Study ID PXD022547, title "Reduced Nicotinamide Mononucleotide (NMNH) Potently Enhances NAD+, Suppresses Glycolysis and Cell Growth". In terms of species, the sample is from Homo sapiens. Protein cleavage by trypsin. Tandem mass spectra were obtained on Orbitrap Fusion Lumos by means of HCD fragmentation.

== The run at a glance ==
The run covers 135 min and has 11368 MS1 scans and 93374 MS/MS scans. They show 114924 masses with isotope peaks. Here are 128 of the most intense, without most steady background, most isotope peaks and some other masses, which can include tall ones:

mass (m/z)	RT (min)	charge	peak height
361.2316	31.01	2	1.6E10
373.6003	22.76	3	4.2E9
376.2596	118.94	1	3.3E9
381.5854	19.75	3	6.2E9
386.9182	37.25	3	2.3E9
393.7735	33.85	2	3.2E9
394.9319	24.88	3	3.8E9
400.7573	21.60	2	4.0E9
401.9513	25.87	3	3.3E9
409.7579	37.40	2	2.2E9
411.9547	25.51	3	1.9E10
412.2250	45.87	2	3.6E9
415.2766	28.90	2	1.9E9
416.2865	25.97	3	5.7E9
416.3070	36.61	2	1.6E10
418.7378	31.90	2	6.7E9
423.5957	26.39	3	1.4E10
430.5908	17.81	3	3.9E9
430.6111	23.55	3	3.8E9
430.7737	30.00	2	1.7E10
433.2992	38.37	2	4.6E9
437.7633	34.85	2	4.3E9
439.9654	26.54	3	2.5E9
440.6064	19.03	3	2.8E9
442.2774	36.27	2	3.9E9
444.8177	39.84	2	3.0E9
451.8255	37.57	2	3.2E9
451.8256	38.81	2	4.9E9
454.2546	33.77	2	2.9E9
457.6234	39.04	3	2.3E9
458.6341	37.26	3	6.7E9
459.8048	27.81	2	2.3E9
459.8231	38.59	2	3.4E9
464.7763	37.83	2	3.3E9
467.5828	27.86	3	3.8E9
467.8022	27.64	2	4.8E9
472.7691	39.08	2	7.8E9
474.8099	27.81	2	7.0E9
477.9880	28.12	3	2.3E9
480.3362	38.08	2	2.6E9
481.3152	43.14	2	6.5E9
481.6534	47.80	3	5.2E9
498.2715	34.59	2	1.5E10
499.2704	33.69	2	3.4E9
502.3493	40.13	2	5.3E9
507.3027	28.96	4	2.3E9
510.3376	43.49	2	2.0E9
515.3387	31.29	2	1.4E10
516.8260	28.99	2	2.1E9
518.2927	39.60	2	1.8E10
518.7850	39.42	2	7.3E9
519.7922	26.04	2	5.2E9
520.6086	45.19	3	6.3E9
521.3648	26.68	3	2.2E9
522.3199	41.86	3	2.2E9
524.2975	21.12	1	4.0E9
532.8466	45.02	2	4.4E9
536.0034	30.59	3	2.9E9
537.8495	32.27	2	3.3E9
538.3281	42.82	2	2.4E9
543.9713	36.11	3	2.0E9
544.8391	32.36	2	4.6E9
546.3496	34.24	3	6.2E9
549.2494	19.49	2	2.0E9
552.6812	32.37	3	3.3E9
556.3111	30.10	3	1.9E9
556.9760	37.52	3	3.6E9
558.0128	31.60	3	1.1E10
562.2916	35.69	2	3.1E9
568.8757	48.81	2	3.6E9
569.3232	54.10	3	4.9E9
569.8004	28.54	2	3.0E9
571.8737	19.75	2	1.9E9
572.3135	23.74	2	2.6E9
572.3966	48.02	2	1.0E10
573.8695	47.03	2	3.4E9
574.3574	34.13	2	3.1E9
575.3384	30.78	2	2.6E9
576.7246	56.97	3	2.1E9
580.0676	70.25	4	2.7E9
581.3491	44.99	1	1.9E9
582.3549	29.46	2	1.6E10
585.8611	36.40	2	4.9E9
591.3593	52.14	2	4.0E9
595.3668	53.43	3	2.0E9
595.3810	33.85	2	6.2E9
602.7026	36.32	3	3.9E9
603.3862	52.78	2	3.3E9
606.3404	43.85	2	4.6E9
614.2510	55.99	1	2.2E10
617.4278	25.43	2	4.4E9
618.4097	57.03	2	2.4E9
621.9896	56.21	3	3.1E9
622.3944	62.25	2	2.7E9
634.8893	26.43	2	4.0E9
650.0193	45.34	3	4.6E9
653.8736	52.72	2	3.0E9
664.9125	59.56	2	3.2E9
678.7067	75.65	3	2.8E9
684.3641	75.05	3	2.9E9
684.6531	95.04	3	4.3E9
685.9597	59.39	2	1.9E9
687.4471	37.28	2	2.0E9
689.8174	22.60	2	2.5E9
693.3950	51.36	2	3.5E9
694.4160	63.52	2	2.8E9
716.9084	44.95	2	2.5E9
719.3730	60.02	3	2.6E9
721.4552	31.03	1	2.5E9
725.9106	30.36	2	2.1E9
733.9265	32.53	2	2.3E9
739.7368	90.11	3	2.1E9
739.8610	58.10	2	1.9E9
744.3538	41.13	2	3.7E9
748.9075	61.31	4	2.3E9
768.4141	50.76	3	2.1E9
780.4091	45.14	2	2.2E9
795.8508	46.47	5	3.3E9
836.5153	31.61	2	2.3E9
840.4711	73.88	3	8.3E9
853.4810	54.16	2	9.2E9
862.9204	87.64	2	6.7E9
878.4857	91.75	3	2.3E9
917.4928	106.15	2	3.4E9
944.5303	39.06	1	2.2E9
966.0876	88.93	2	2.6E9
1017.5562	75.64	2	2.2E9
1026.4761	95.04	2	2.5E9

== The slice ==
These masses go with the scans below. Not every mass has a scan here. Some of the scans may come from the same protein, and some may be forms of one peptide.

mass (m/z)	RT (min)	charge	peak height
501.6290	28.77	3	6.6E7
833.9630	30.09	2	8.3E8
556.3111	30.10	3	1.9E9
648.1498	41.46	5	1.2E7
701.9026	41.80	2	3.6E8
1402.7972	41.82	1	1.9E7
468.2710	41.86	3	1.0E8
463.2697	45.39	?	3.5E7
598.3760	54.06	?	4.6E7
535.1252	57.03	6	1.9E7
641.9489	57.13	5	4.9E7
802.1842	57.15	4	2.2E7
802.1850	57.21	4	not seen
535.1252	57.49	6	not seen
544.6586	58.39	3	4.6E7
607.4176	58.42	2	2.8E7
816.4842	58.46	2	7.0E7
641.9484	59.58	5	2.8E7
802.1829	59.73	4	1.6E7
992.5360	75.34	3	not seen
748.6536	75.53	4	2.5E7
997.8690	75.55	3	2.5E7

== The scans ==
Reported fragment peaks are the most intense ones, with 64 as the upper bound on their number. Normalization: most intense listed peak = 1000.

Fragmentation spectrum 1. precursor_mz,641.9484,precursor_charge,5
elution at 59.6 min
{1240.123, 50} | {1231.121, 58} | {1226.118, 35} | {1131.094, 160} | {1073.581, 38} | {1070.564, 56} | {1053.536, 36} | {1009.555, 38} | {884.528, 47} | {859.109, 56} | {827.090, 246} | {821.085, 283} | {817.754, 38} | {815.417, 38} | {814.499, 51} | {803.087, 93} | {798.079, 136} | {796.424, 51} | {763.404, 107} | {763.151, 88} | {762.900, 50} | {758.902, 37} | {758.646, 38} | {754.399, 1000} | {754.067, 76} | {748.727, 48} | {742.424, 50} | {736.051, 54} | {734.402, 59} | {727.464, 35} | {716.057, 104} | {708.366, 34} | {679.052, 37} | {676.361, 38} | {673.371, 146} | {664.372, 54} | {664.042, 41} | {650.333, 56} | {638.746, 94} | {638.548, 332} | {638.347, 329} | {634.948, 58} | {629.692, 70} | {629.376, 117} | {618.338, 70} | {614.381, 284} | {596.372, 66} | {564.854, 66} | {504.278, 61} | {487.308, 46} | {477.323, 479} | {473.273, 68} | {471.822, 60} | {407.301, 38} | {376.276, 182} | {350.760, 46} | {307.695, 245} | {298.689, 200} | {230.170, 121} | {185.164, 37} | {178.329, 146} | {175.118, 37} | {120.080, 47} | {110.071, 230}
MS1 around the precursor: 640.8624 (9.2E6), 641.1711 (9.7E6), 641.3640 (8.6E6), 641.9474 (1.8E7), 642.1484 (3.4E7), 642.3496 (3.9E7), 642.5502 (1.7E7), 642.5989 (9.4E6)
Assignment: [+229.1629]-K[+229.1629]LLEGEESRLESGMQN[+0.9840]MSIHTK[+229.1629], near certain, 98%
What each peak is:
110.071  imm(H)
230.170  whole tag
298.689  y3-H2O^2
307.695  y3^2
350.760  b2^2
376.276  y1
407.301  b3^2
471.822  b4^2
473.273  y6^2
477.323  y2
564.854  b6^2
596.372  y3-H2O
614.381  y3
629.376  b7^2
629.692  b13^3
638.347  parent-H2O^5
638.548  parent-NH3^5
638.746  parent-NH3^5 isotope
650.333  y15^3
664.372  b8-NH3^2
673.371  b14^3
716.057  b15^3
727.464  y4
742.424  b9-NH3^2
754.399  b16^3
798.079  b17^3
814.499  y5
827.090  b18^3
1009.555  b14^2
1073.581  b15^2
1131.094  b16^2
1231.121  b18-H2O^2
1240.123  b18^2

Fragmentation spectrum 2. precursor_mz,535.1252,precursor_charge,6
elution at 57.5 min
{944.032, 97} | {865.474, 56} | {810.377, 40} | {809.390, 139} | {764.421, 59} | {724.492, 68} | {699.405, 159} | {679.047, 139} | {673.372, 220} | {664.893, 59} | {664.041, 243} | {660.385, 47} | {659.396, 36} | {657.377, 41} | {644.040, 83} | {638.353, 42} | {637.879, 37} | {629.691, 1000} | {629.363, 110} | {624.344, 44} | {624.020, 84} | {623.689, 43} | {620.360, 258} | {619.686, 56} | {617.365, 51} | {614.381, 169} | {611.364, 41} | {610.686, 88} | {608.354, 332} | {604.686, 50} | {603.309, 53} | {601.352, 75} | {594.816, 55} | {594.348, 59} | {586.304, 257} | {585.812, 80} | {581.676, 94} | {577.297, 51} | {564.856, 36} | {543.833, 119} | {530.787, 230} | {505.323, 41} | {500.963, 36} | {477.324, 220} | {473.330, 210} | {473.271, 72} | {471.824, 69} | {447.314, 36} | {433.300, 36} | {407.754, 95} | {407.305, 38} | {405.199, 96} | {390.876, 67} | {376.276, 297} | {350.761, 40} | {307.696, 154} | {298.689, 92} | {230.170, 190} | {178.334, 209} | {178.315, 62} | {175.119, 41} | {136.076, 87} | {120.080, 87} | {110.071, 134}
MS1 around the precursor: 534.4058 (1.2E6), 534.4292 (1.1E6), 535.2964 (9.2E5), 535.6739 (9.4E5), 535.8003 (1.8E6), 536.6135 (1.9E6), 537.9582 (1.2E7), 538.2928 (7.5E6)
The same neutral mass as scan 1, in a different charge state, but 2 min earlier. Shared peaks include that scan's b6^2, b13^3, b14^3, y1, y2, y3, y3^2 and y6^2.
Assignment: [+229.1629]-K[+229.1629]LLEGEESRLESGMQN[+0.9840]MSIHTK[+229.1629], likely, 80%; else [+229.1629]-K[+229.1629]LLEGEESRLESGMQ[+0.9840]NMSIHTK[+229.1629], long shot, 10%
Localization is not certain.
What each peak is for the leading candidate:
110.071  imm(H)
230.170  whole tag
298.689  y3-H2O^2
307.696  y3^2
350.761  b2^2
376.276  y1
407.305  b3^2
407.754  y5^2
471.824  b4^2
473.271  y6^2
477.324  y2
500.963  b9^3
530.787  y7^2
564.856  b6^2
581.676  b11^3
585.812  y8-H2O^2
586.304  y8-NH3^2
594.816  y8^2
610.686  b12^3
614.381  y3
629.691  b13^3
673.372  b14^3
944.032  b13^2

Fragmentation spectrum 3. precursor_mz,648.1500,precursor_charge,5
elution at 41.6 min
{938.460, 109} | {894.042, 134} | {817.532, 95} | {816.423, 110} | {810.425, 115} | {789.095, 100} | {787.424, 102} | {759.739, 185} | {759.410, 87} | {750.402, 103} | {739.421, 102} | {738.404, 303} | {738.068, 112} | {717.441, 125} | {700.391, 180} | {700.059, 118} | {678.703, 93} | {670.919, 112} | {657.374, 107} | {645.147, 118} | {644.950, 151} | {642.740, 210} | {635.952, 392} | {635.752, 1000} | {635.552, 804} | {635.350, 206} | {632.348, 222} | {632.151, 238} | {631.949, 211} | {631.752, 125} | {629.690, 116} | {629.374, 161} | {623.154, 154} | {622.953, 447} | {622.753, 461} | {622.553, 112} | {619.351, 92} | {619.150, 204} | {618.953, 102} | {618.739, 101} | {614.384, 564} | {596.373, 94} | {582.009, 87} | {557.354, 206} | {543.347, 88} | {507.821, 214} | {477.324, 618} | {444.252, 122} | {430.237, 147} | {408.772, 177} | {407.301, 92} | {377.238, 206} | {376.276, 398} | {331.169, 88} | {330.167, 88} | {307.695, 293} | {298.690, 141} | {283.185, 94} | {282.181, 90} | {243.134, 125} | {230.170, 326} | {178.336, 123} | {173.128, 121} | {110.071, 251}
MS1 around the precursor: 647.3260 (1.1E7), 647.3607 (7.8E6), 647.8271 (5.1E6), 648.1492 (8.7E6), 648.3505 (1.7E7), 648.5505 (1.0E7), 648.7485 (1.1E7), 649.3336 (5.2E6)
Relative to scan 1, this peptide measures about 31.01 Da heavier. Recurring here: scan 1's b3^2, b7^2, b13^3, y1, y2, y3 and y3^2.
Assignment: [+229.1629]-K[+229.1629]LLEGEESRLESGM[+15.9949]QNM[+15.9949]SIHTK[+229.1629], very likely, 90%
What each peak is:
110.071  imm(H)
230.170  whole tag
298.690  y3-H2O^2
307.695  y3^2
330.167  internal LES
376.276  y1
407.301  b3^2
477.324  y2
596.373  y3-H2O
614.384  y3
629.374  b7^2
629.690  b13^3
635.350  parent-CH4SO^5
678.703  b14^3
759.410  b16^3
759.739  b16^3 isotope
938.460  y14-NH3^2

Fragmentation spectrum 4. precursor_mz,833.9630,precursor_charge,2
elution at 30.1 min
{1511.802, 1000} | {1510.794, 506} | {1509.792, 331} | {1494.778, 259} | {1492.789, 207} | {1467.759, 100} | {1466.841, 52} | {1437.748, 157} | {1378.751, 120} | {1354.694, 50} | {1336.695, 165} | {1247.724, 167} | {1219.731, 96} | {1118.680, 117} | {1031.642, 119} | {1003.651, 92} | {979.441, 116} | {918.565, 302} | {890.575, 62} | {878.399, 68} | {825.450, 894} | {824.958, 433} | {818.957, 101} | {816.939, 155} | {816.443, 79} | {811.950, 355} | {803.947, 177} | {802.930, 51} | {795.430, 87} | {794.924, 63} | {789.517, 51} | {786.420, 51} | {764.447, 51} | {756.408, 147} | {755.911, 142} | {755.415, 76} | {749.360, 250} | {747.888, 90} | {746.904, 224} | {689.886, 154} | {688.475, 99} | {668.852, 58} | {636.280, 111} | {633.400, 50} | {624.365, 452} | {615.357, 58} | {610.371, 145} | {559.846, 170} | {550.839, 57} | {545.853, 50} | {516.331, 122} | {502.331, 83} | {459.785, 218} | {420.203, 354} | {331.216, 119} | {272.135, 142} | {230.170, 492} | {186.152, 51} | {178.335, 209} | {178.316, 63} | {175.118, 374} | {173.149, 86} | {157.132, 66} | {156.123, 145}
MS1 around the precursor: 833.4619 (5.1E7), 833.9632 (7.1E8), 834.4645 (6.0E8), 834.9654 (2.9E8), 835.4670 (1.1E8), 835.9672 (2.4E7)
Assignment: [+229.1629]-TK[+229.1629]TEISEMNR, near certain, 99%
What each peak is:
175.118  y1
230.170  whole tag
272.135  y2-NH3
331.216  b1
420.203  y3
516.331  b5^2
550.839  b6-H2O^2
559.846  b6^2
615.357  b7-H2O^2
624.365  b7^2
636.280  y5
668.852  y9^2
688.475  b2
689.886  b8^2
746.904  b9^2
749.360  y6
789.517  b3
824.958  parent-H2O^2
825.450  parent-NH3^2
878.399  y7
918.565  b4
979.441  y8
1003.651  a5
1031.642  b5
1118.680  b6
1219.731  a7
1247.724  b7
1336.695  y9
1378.751  b8
1492.789  b9

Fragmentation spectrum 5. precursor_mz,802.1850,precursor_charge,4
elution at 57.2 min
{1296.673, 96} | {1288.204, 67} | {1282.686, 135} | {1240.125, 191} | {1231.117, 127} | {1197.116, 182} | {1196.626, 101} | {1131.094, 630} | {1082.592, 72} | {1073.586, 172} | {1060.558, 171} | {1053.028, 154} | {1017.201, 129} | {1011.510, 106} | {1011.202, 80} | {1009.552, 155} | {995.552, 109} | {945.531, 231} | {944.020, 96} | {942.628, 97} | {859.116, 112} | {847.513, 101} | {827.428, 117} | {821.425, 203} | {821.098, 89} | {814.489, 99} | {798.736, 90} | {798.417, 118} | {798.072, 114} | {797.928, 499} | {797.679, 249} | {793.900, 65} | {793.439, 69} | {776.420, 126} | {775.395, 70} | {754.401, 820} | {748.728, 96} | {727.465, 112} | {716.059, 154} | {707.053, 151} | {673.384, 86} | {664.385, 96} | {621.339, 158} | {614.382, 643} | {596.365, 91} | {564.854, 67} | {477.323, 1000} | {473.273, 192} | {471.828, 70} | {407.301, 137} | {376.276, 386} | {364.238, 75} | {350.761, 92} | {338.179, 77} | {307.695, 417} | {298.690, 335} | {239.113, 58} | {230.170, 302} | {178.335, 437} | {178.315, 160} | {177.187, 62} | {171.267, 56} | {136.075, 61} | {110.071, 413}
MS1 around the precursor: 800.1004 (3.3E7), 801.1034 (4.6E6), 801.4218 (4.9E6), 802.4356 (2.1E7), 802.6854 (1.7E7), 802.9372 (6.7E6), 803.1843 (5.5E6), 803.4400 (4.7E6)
Same neutral mass as scan 1, in a different charge state, but 2 min earlier. Recurring here: scan 1's b18^2, y1, y2, y3, y3^2, y4, y5 and y6^2.
Assignment: [+229.1629]-K[+229.1629]LLEGEESRLESGMQN[+0.9840]MSIHTK[+229.1629], near certain, 99%
What each peak is:
110.071  imm(H)
230.170  whole tag
239.113  internal HT
298.690  y3-H2O^2
307.695  y3^2
338.179  internal SIH
350.761  b2^2
364.238  y4^2
376.276  y1
407.301  b3^2
471.828  b4^2
473.273  y6^2
477.323  y2
564.854  b6^2
596.365  y3-H2O
614.382  y3
664.385  b8-NH3^2
673.384  b14^3
716.059  b15^3
727.465  y4
754.401  b16^3
797.679  parent-H2O^4
797.928  parent-NH3^4
798.072  b17^3
814.489  y5
942.628  b4
944.020  b13^2
945.531  y6
1009.552  b14^2
1060.558  y7
1073.586  b15^2
1131.094  b16^2
1196.626  b17^2
1231.117  b18-H2O^2
1240.125  b18^2
1296.673  b19^2

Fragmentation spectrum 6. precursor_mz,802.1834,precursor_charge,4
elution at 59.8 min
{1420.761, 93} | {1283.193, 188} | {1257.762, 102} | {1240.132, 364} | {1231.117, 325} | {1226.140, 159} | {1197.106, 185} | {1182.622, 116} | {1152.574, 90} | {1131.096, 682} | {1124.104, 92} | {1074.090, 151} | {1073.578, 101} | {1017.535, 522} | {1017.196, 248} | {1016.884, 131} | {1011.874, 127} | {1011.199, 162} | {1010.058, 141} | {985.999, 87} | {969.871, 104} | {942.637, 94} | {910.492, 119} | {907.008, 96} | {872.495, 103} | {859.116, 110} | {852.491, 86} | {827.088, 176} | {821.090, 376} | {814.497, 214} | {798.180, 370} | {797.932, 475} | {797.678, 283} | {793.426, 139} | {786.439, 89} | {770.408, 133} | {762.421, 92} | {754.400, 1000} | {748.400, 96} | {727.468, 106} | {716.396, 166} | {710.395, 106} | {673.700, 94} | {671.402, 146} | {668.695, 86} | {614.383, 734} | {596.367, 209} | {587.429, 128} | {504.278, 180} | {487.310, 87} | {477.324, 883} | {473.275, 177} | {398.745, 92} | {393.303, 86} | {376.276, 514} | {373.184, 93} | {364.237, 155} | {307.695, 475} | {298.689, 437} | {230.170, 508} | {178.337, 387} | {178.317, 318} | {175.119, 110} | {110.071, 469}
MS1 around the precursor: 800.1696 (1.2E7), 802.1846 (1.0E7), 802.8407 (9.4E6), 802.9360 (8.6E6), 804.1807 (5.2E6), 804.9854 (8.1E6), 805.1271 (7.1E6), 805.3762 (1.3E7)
Same neutral mass as scan 1, in a different charge state and at about the same time. Recurring here: that scan's b18^3, y1, y2, y3, y3^2, y4, y5 and y6^2.
Assignment: [+229.1629]-K[+229.1629]LLEGEESRLESGMQN[+0.9840]MSIHTK[+229.1629], likely, 75%; else [+229.1629]-K[+229.1629]LLEGEESRLESGMQ[+0.9840]NMSIHTK[+229.1629], long shot, 5%
Localization is not certain.
What each peak is for the leading candidate:
110.071  imm(H)
230.170  whole tag
298.689  y3-H2O^2
307.695  y3^2
364.237  y4^2
373.184  internal ESR
376.276  y1
398.745  y5-H2O^2
473.275  y6^2
477.324  y2
587.429  b1
596.367  y3-H2O
614.383  y3
727.468  y4
754.400  b16^3
797.678  parent-H2O^4
797.932  parent-NH3^4
798.180  parent-NH3^4 isotope
814.497  y5
827.088  b18^3
907.008  b12-NH3^2
942.637  b4
1073.578  b15^2
1131.096  b16^2
1231.117  b18-H2O^2
1240.132  b18^2

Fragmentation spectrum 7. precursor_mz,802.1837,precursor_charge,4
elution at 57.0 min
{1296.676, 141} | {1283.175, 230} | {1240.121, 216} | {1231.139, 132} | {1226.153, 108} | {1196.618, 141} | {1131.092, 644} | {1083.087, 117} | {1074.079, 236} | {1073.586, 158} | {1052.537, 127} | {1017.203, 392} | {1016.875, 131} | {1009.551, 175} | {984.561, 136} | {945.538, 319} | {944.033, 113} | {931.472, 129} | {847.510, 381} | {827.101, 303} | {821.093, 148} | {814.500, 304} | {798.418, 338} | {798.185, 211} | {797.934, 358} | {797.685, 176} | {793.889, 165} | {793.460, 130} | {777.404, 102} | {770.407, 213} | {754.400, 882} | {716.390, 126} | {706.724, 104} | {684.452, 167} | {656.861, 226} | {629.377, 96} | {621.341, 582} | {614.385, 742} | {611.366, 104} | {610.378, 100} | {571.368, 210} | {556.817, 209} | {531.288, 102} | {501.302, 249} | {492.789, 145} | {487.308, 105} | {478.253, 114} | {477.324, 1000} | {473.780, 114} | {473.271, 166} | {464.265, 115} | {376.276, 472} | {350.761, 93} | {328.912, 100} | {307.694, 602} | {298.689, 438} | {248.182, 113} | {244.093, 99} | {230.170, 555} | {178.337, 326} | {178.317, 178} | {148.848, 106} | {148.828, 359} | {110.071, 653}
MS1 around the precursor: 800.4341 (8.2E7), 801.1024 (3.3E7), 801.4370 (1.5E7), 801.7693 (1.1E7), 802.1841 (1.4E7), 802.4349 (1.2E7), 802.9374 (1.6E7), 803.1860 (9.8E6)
Same neutral mass as scan 1, in a different charge state, but 3 min earlier. Shared peaks include scan 1's b18^2, b18^3, y1, y2, y3, y3^2, y5 and y6^2.
Assignment: [+229.1629]-K[+229.1629]LLEGEESRLESGMQN[+0.9840]MSIHTK[+229.1629], very likely, 95%
What each peak is:
110.071  imm(H)
230.170  whole tag
244.093  internal QN[+0.9840]
298.689  y3-H2O^2
307.694  y3^2
350.761  b2^2
376.276  y1
464.265  y6-H2O^2
473.271  y6^2
477.324  y2
614.385  y3
629.377  b7^2
754.400  b16^3
797.685  parent-H2O^4
797.934  parent-NH3^4
798.185  parent-NH3^4 isotope
814.500  y5
827.101  b18^3
931.472  y14^2
944.033  b13^2
945.538  y6
1009.551  b14^2
1073.586  b15^2
1074.079  b15^2 isotope
1131.092  b16^2
1196.618  b17^2
1231.139  b18-H2O^2
1240.121  b18^2
1296.676  b19^2

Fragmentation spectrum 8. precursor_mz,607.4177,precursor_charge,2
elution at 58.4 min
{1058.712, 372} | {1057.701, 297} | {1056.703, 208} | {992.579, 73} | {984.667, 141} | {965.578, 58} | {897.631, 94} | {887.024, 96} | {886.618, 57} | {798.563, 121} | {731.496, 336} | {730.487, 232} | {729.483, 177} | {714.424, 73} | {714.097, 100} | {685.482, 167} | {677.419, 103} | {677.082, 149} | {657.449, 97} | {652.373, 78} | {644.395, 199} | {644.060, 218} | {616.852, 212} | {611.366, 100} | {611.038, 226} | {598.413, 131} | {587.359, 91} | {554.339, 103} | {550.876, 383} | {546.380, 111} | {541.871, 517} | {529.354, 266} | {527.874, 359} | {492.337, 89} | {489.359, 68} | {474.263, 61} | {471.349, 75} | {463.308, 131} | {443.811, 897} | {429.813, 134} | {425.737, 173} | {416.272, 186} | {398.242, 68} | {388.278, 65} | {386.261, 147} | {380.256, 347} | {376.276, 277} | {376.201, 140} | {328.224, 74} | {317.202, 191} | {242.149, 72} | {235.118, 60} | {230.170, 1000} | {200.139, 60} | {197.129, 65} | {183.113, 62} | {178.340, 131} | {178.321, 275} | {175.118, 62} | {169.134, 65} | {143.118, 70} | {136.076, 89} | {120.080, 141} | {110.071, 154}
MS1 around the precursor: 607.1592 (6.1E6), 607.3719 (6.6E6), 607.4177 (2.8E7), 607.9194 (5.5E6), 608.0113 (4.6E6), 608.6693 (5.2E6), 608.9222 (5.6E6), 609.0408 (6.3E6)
Assignment: [+229.1629]-SVLK[+229.1629]PVL, near certain, 99%
What each peak is:
230.170  whole tag
317.202  b1
328.224  y3
388.278  a2
416.272  b2
443.811  b4^2
492.337  b5^2
529.354  b3
541.871  b6^2
598.413  parent-H2O^2
685.482  y4
798.563  y5
886.618  b4
897.631  y6

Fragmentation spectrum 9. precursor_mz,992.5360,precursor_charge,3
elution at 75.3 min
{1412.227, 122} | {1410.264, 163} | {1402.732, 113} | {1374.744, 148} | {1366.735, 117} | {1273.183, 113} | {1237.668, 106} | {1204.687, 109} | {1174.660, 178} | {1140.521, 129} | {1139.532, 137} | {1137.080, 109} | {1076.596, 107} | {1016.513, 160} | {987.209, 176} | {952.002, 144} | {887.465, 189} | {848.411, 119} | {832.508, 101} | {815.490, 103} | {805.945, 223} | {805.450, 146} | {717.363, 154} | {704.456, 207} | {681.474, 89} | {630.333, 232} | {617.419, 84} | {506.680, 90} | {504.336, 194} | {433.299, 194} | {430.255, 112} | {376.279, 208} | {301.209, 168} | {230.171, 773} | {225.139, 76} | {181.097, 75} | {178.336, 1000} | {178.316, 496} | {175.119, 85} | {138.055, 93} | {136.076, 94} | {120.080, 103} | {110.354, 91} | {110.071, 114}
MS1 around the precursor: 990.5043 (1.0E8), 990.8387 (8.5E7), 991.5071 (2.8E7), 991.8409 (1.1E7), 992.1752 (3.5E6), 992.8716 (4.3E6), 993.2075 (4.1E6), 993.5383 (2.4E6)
Assignment: [+229.1629]-AEAESMYQIK[+229.1629]YEELQSLAGK[+229.1629], near certain, 99%
What each peak is:
136.076  imm(Y)
230.171  whole tag
301.209  b1
376.279  y1
430.255  b2
433.299  y2
504.336  y3
617.419  y4
630.333  b4
704.456  y5
717.363  b5
805.450  b10^2
805.945  b10^2 isotope
815.490  y6-NH3
832.508  y6
848.411  b6
1139.532  b8
1366.735  y10

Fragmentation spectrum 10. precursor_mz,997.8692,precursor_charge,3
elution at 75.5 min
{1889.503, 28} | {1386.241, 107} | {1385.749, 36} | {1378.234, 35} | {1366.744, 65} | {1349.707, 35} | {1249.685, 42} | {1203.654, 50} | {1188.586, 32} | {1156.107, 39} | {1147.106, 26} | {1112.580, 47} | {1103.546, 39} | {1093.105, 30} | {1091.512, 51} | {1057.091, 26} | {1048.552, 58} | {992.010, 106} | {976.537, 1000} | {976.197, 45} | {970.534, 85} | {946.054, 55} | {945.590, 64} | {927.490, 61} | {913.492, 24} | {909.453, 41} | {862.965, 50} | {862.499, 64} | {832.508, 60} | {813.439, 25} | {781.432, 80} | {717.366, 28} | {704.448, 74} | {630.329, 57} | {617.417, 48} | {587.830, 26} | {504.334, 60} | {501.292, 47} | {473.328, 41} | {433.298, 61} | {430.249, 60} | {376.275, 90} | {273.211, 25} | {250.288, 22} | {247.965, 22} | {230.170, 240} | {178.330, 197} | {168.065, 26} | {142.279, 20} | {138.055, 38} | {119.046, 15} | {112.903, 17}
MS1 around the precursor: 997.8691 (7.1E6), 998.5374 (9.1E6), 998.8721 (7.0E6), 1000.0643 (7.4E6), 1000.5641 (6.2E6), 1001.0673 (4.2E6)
Relative to scan 9, this peptide measures about 16.00 Da heavier. Recurring here: scan 9's b5, y1, y2, y3, y4, y5, y6 and y10. Moved by the same mass, divided by the ion's charge: scan 9's b10^2 to 813.439.
Assignment: [+229.1629]-AEAESM[+15.9949]YQIK[+229.1629]YEELQSLAGK[+229.1629], near certain, 99%
What each peak is:
230.170  whole tag
273.211  a1
376.275  y1
430.249  b2
433.298  y2
501.292  b3
504.334  y3
617.417  y4
630.329  b4
704.448  y5
717.366  b5
813.439  b10^2
832.508  y6
862.499  y11^2
945.590  y7
976.537  parent-CH4SO^3
1091.512  b8-CH4SO
1349.707  y10-NH3
1366.744  y10

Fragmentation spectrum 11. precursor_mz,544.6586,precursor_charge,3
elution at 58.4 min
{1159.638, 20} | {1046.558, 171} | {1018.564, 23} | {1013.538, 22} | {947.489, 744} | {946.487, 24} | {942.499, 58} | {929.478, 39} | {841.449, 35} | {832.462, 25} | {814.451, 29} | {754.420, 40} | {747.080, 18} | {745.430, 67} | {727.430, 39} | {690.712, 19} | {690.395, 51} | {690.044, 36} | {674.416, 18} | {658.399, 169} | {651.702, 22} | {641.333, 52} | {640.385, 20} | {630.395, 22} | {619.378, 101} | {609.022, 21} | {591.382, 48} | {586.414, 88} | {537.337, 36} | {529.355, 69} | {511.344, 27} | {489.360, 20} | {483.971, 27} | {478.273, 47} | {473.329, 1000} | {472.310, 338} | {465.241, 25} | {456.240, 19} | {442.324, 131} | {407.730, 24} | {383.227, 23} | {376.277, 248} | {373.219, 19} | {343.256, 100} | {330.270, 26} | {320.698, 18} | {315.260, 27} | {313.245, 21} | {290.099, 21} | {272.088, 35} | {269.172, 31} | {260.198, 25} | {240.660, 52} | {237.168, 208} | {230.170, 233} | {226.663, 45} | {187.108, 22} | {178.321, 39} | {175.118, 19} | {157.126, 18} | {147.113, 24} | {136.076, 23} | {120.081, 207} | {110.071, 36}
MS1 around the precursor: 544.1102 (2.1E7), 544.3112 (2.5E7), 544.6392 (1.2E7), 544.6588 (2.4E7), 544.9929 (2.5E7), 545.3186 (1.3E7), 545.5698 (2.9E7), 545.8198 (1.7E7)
Assignment: [+229.1629]-LVSESSDVLPK[+229.1629], near certain, 99%
What each peak is:
187.108  internal VS
230.170  whole tag
237.168  y2^2
272.088  internal SSD-H2O
290.099  internal SSD
315.260  a1
343.256  b1
376.277  y1
442.324  b2
473.329  y2
511.344  b3-H2O
529.355  b3
586.414  y3
640.385  b4-H2O
658.399  b4
745.430  b5
814.451  b6-H2O
832.462  b6
929.478  b7-H2O
947.489  b7
1018.564  a8
1046.558  b8
1159.638  b9

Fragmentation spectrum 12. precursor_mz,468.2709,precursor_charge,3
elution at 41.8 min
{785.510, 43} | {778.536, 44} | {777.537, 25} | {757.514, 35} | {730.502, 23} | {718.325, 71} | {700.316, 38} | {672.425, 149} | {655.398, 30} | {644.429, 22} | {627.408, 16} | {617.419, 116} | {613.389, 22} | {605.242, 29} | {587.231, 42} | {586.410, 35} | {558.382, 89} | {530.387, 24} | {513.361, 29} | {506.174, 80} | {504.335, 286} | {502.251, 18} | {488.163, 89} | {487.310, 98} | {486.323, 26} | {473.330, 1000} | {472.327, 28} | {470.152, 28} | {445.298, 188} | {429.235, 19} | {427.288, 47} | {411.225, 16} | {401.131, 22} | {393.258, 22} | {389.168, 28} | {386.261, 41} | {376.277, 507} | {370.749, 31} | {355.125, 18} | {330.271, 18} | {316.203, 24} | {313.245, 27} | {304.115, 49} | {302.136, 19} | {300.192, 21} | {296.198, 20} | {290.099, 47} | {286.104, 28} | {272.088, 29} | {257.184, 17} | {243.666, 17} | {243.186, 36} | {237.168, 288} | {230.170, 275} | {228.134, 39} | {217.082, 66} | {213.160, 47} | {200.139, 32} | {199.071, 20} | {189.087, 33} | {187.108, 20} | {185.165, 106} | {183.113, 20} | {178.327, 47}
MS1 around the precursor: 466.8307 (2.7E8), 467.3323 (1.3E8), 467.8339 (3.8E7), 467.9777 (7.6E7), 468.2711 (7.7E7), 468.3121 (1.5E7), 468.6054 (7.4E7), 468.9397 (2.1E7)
Relative to scan 11, the neutral mass is about 229.16 Da lighter. The peaks in common include scan 11's y1, y2, y2^2 and y3. Moved by the same mass: scan 11's b2 to 213.160, b3 to 300.192, b4 to 429.235, b7 to 718.325.
Assignment: LVSESSDVLPK[+229.1629], near certain, 99%
What each peak is:
185.165  a2
187.108  internal VS
189.087  internal SE-CO
199.071  internal SE-H2O
213.160  b2
217.082  internal SE
230.170  whole tag
237.168  y2^2
272.088  internal SSD-H2O
286.104  internal SES-H2O
290.099  internal SSD
300.192  b3
302.136  internal SDV
304.115  internal SES
376.277  y1
389.168  internal SSDV
411.225  b4-H2O
429.235  b4
473.330  y2
586.410  y3
700.316  b7-H2O
718.325  b7

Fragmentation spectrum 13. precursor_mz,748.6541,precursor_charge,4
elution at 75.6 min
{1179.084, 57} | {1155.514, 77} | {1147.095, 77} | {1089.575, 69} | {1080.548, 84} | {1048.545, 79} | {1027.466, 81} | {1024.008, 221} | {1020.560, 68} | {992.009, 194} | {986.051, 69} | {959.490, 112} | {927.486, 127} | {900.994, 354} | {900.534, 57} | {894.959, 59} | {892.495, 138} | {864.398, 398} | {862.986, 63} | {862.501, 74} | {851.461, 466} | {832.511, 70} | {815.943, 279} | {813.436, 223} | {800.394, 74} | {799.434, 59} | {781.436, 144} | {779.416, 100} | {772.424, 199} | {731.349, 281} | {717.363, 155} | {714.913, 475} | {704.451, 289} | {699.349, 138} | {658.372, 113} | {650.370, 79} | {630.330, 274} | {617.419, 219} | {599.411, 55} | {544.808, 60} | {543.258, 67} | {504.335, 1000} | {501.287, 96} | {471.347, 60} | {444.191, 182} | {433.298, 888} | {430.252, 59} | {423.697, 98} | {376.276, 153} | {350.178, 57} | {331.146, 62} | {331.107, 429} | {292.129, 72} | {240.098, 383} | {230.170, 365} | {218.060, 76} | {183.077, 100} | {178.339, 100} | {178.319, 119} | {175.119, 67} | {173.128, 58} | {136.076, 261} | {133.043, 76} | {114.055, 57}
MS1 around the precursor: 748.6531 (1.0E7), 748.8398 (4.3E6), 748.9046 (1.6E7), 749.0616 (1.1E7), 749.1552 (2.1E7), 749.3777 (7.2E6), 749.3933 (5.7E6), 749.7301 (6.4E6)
Same neutral mass as scan 10, in a different charge state and at about the same time. The peaks in common include that scan's b10^2, y1, y2, y3, y4, y5, y6 and y11^2.
Assignment: [+229.1629]-AEAESM[+15.9949]YQIK[+229.1629]YEELQSLAGK[+229.1629], near certain, 99%
What each peak is:
136.076  imm(Y)
230.170  whole tag
292.129  internal YQ
376.276  y1
430.252  b2
433.298  y2
471.347  internal IK[+229.1629]
501.287  b3
504.335  y3
599.411  y4-H2O
617.419  y4
630.330  b4
650.370  internal K[+229.1629]YE
699.349  b5-H2O
704.451  y5
717.363  b5
779.416  internal K[+229.1629]YEE
800.394  b6-CH4SO
813.436  b10^2
832.511  y6
862.501  y11^2
864.398  b6
894.959  b11^2
959.490  b12^2
1024.008  b13^2
1027.466  b7
1080.548  b14^2
1155.514  b8
1179.084  b16-H2O^2

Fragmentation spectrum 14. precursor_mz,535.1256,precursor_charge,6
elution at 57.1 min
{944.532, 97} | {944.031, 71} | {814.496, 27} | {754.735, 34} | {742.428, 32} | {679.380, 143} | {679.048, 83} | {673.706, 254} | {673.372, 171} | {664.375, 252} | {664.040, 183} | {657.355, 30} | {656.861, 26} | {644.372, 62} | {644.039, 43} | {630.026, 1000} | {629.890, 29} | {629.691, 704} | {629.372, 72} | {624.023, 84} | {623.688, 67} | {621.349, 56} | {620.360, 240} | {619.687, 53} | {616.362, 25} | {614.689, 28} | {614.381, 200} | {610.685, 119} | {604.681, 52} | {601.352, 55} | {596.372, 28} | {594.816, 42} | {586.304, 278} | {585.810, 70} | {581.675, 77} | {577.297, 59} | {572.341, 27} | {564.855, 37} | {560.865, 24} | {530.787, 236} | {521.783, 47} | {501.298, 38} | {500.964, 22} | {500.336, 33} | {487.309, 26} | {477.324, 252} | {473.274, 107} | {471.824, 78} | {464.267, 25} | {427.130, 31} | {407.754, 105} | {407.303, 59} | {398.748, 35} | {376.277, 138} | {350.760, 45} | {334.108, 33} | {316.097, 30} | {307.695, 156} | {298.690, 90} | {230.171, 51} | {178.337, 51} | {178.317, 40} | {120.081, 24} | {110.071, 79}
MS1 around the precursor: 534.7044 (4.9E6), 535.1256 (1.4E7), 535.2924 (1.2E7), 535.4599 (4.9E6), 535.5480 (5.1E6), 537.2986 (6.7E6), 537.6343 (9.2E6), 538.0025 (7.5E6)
The same neutral mass as scan 5, at another charge and at about the same time. Shared peaks include that scan's b13^2, b14^3, y1, y2, y3, y3^2, y5 and y6^2.
Assignment: [+229.1629]-K[+229.1629]LLEGEESRLESGMQN[+0.9840]MSIHTK[+229.1629], likely, 75%; else [+229.1629]-K[+229.1629]LLEGEESRLESGMQ[+0.9840]NMSIHTK[+229.1629], long shot, 10%
Localization is not certain.
What each peak is for the leading candidate:
110.071  imm(H)
230.171  whole tag
298.690  y3-H2O^2
307.695  y3^2
316.097  internal N[+0.9840]MS-H2O
334.108  internal N[+0.9840]MS
350.760  b2^2
376.277  y1
398.748  y5-H2O^2
407.303  b3^2
407.754  y5^2
464.267  y6-H2O^2
471.824  b4^2
473.274  y6^2
477.324  y2
500.336  b5^2
500.964  b9^3
501.298  b9^3 isotope
521.783  y7-H2O^2
530.787  y7^2
564.855  b6^2
581.675  b11^3
585.810  y8-H2O^2
586.304  y8-NH3^2
594.816  y8^2
596.372  y3-H2O
610.685  b12^3
614.381  y3
629.372  b7^2
629.691  b13^3
630.026  b13^3 isotope
664.375  b8-NH3^2
673.372  b14^3
673.706  b14^3 isotope
742.428  b9-NH3^2
814.496  y5
944.031  b13^2
944.532  b13^2 isotope

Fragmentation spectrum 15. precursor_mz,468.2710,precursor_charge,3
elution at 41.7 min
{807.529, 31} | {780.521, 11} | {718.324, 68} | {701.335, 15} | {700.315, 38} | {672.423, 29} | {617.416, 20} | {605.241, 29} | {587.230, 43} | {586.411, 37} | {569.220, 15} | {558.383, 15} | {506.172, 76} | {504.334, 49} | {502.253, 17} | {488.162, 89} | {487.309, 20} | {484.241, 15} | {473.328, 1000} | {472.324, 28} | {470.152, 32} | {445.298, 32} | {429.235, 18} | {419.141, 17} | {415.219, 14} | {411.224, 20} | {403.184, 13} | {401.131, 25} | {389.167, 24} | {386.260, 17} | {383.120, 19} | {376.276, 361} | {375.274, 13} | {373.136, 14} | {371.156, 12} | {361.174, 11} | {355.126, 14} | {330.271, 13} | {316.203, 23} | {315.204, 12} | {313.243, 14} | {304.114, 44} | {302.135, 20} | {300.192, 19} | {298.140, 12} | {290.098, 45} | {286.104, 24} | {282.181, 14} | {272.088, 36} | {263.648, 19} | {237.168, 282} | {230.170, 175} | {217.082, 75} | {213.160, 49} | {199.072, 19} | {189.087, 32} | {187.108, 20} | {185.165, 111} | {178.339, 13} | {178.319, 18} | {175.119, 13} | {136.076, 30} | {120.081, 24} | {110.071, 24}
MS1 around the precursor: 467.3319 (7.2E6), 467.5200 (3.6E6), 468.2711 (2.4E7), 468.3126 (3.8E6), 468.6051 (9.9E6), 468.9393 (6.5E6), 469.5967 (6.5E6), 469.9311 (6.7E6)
The same precursor as scan 12 and at about the same time. Shared peaks include scan 12's b2, b3, b4, b7, y1, y2, y2^2 and y3.
Assignment: LVSESSDVLPK[+229.1629], near certain, 99%
What each peak is:
185.165  a2
187.108  internal VS
189.087  internal SE-CO
199.072  internal SE-H2O
213.160  b2
217.082  internal SE
230.170  whole tag
237.168  y2^2
272.088  internal SSD-H2O
282.181  b3-H2O
286.104  internal SES-H2O
290.098  internal SSD
300.192  b3
302.135  internal SDV
304.114  internal SES
376.276  y1
389.167  internal SSDV
403.184  internal VSES
411.224  b4-H2O
415.219  internal SDVL
419.141  internal ESSD
429.235  b4
473.328  y2
586.411  y3
700.315  b7-H2O
718.324  b7

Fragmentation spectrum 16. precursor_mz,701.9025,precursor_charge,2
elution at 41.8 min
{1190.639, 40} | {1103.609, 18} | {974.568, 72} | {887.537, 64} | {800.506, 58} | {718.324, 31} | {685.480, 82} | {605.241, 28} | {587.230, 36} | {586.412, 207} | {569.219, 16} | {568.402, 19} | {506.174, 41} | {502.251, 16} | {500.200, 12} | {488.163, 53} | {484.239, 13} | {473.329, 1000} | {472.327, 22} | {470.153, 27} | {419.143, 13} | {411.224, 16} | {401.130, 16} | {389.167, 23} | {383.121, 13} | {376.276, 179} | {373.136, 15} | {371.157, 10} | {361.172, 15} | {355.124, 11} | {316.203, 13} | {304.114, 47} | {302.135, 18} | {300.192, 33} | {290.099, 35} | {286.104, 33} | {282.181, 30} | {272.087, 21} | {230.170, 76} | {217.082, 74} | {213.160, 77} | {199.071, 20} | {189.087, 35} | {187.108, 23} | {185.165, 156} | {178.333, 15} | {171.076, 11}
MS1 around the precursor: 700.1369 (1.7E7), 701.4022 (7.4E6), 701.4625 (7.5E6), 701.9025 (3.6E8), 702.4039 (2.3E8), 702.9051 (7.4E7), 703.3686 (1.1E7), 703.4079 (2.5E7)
Same neutral mass as scan 12, in a different charge state and at about the same time. Shared peaks include scan 12's b2, b3, b7, y1, y2 and y3.
Assignment: LVSESSDVLPK[+229.1629], near certain, 99%
What each peak is:
185.165  a2
187.108  internal VS
189.087  internal SE-CO
199.071  internal SE-H2O
213.160  b2
217.082  internal SE
230.170  whole tag
272.087  internal SSD-H2O
282.181  b3-H2O
286.104  internal SES-H2O
290.099  internal SSD
300.192  b3
302.135  internal SDV
304.114  internal SES
376.276  y1
389.167  internal SSDV
411.224  b4-H2O
419.143  internal ESSD
473.329  y2
568.402  y3-H2O
586.412  y3
685.480  y4
718.324  b7
800.506  y5
887.537  y6
974.568  y7
1103.609  y8
1190.639  y9

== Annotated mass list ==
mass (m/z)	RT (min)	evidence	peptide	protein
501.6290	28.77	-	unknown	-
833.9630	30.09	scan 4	[+229.1629]-TK[+229.1629]TEISEMNR	KRT8 (or a close relative)
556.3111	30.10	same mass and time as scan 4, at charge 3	[+229.1629]-TK[+229.1629]TEISEMNR	KRT8 (or a close relative)
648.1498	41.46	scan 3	[+229.1629]-K[+229.1629]LLEGEESRLESGM[+15.9949]QNM[+15.9949]SIHTK[+229.1629]	KRT8 (or a close relative)
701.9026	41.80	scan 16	LVSESSDVLPK[+229.1629]	KRT8 (or a close relative)
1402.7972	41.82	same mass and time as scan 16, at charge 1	LVSESSDVLPK[+229.1629]	KRT8 (or a close relative)
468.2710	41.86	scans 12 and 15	LVSESSDVLPK[+229.1629]	KRT8 (or a close relative)
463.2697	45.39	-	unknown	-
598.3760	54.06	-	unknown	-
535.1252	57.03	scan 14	[+229.1629]-K[+229.1629]LLEGEESRLESGMQN[+0.9840]MSIHTK[+229.1629] (site uncertain)	KRT8 (or a close relative)
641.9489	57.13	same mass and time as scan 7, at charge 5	[+229.1629]-K[+229.1629]LLEGEESRLESGMQN[+0.9840]MSIHTK[+229.1629]	KRT8 (or a close relative)
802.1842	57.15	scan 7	[+229.1629]-K[+229.1629]LLEGEESRLESGMQN[+0.9840]MSIHTK[+229.1629]	KRT8 (or a close relative)
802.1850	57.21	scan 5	[+229.1629]-K[+229.1629]LLEGEESRLESGMQN[+0.9840]MSIHTK[+229.1629]	KRT8 (or a close relative)
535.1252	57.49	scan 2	[+229.1629]-K[+229.1629]LLEGEESRLESGMQN[+0.9840]MSIHTK[+229.1629] (site uncertain)	KRT8 (or a close relative)
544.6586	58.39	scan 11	[+229.1629]-LVSESSDVLPK[+229.1629]	KRT8 (or a close relative)
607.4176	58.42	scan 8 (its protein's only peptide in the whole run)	[+229.1629]-SVLK[+229.1629]PVL	FBXO30 (rests on one peptide)
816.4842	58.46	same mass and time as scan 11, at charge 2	[+229.1629]-LVSESSDVLPK[+229.1629]	KRT8 (or a close relative)
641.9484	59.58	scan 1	[+229.1629]-K[+229.1629]LLEGEESRLESGMQN[+0.9840]MSIHTK[+229.1629]	KRT8 (or a close relative)
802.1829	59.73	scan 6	[+229.1629]-K[+229.1629]LLEGEESRLESGMQN[+0.9840]MSIHTK[+229.1629] (uncertain)	KRT8 (or a close relative), if the peptide is right
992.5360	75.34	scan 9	[+229.1629]-AEAESMYQIK[+229.1629]YEELQSLAGK[+229.1629]	KRT8 (or a close relative)
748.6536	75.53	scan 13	[+229.1629]-AEAESM[+15.9949]YQIK[+229.1629]YEELQSLAGK[+229.1629]	KRT8 (or a close relative)
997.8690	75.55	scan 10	[+229.1629]-AEAESM[+15.9949]YQIK[+229.1629]YEELQSLAGK[+229.1629]	KRT8 (or a close relative)

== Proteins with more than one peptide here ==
- Scans 1, 2, 3, 4, 5, 7, 9, 10, 11, 12, 13, 14, 15 and 16: 4 peptides of Keratin, type II cytoskeletal 8 (KRT8, P05787). These scans cover residues 276-295, 303-312, 393-414 and 473-483 of its 483 residues. Scan 6 may belong here too.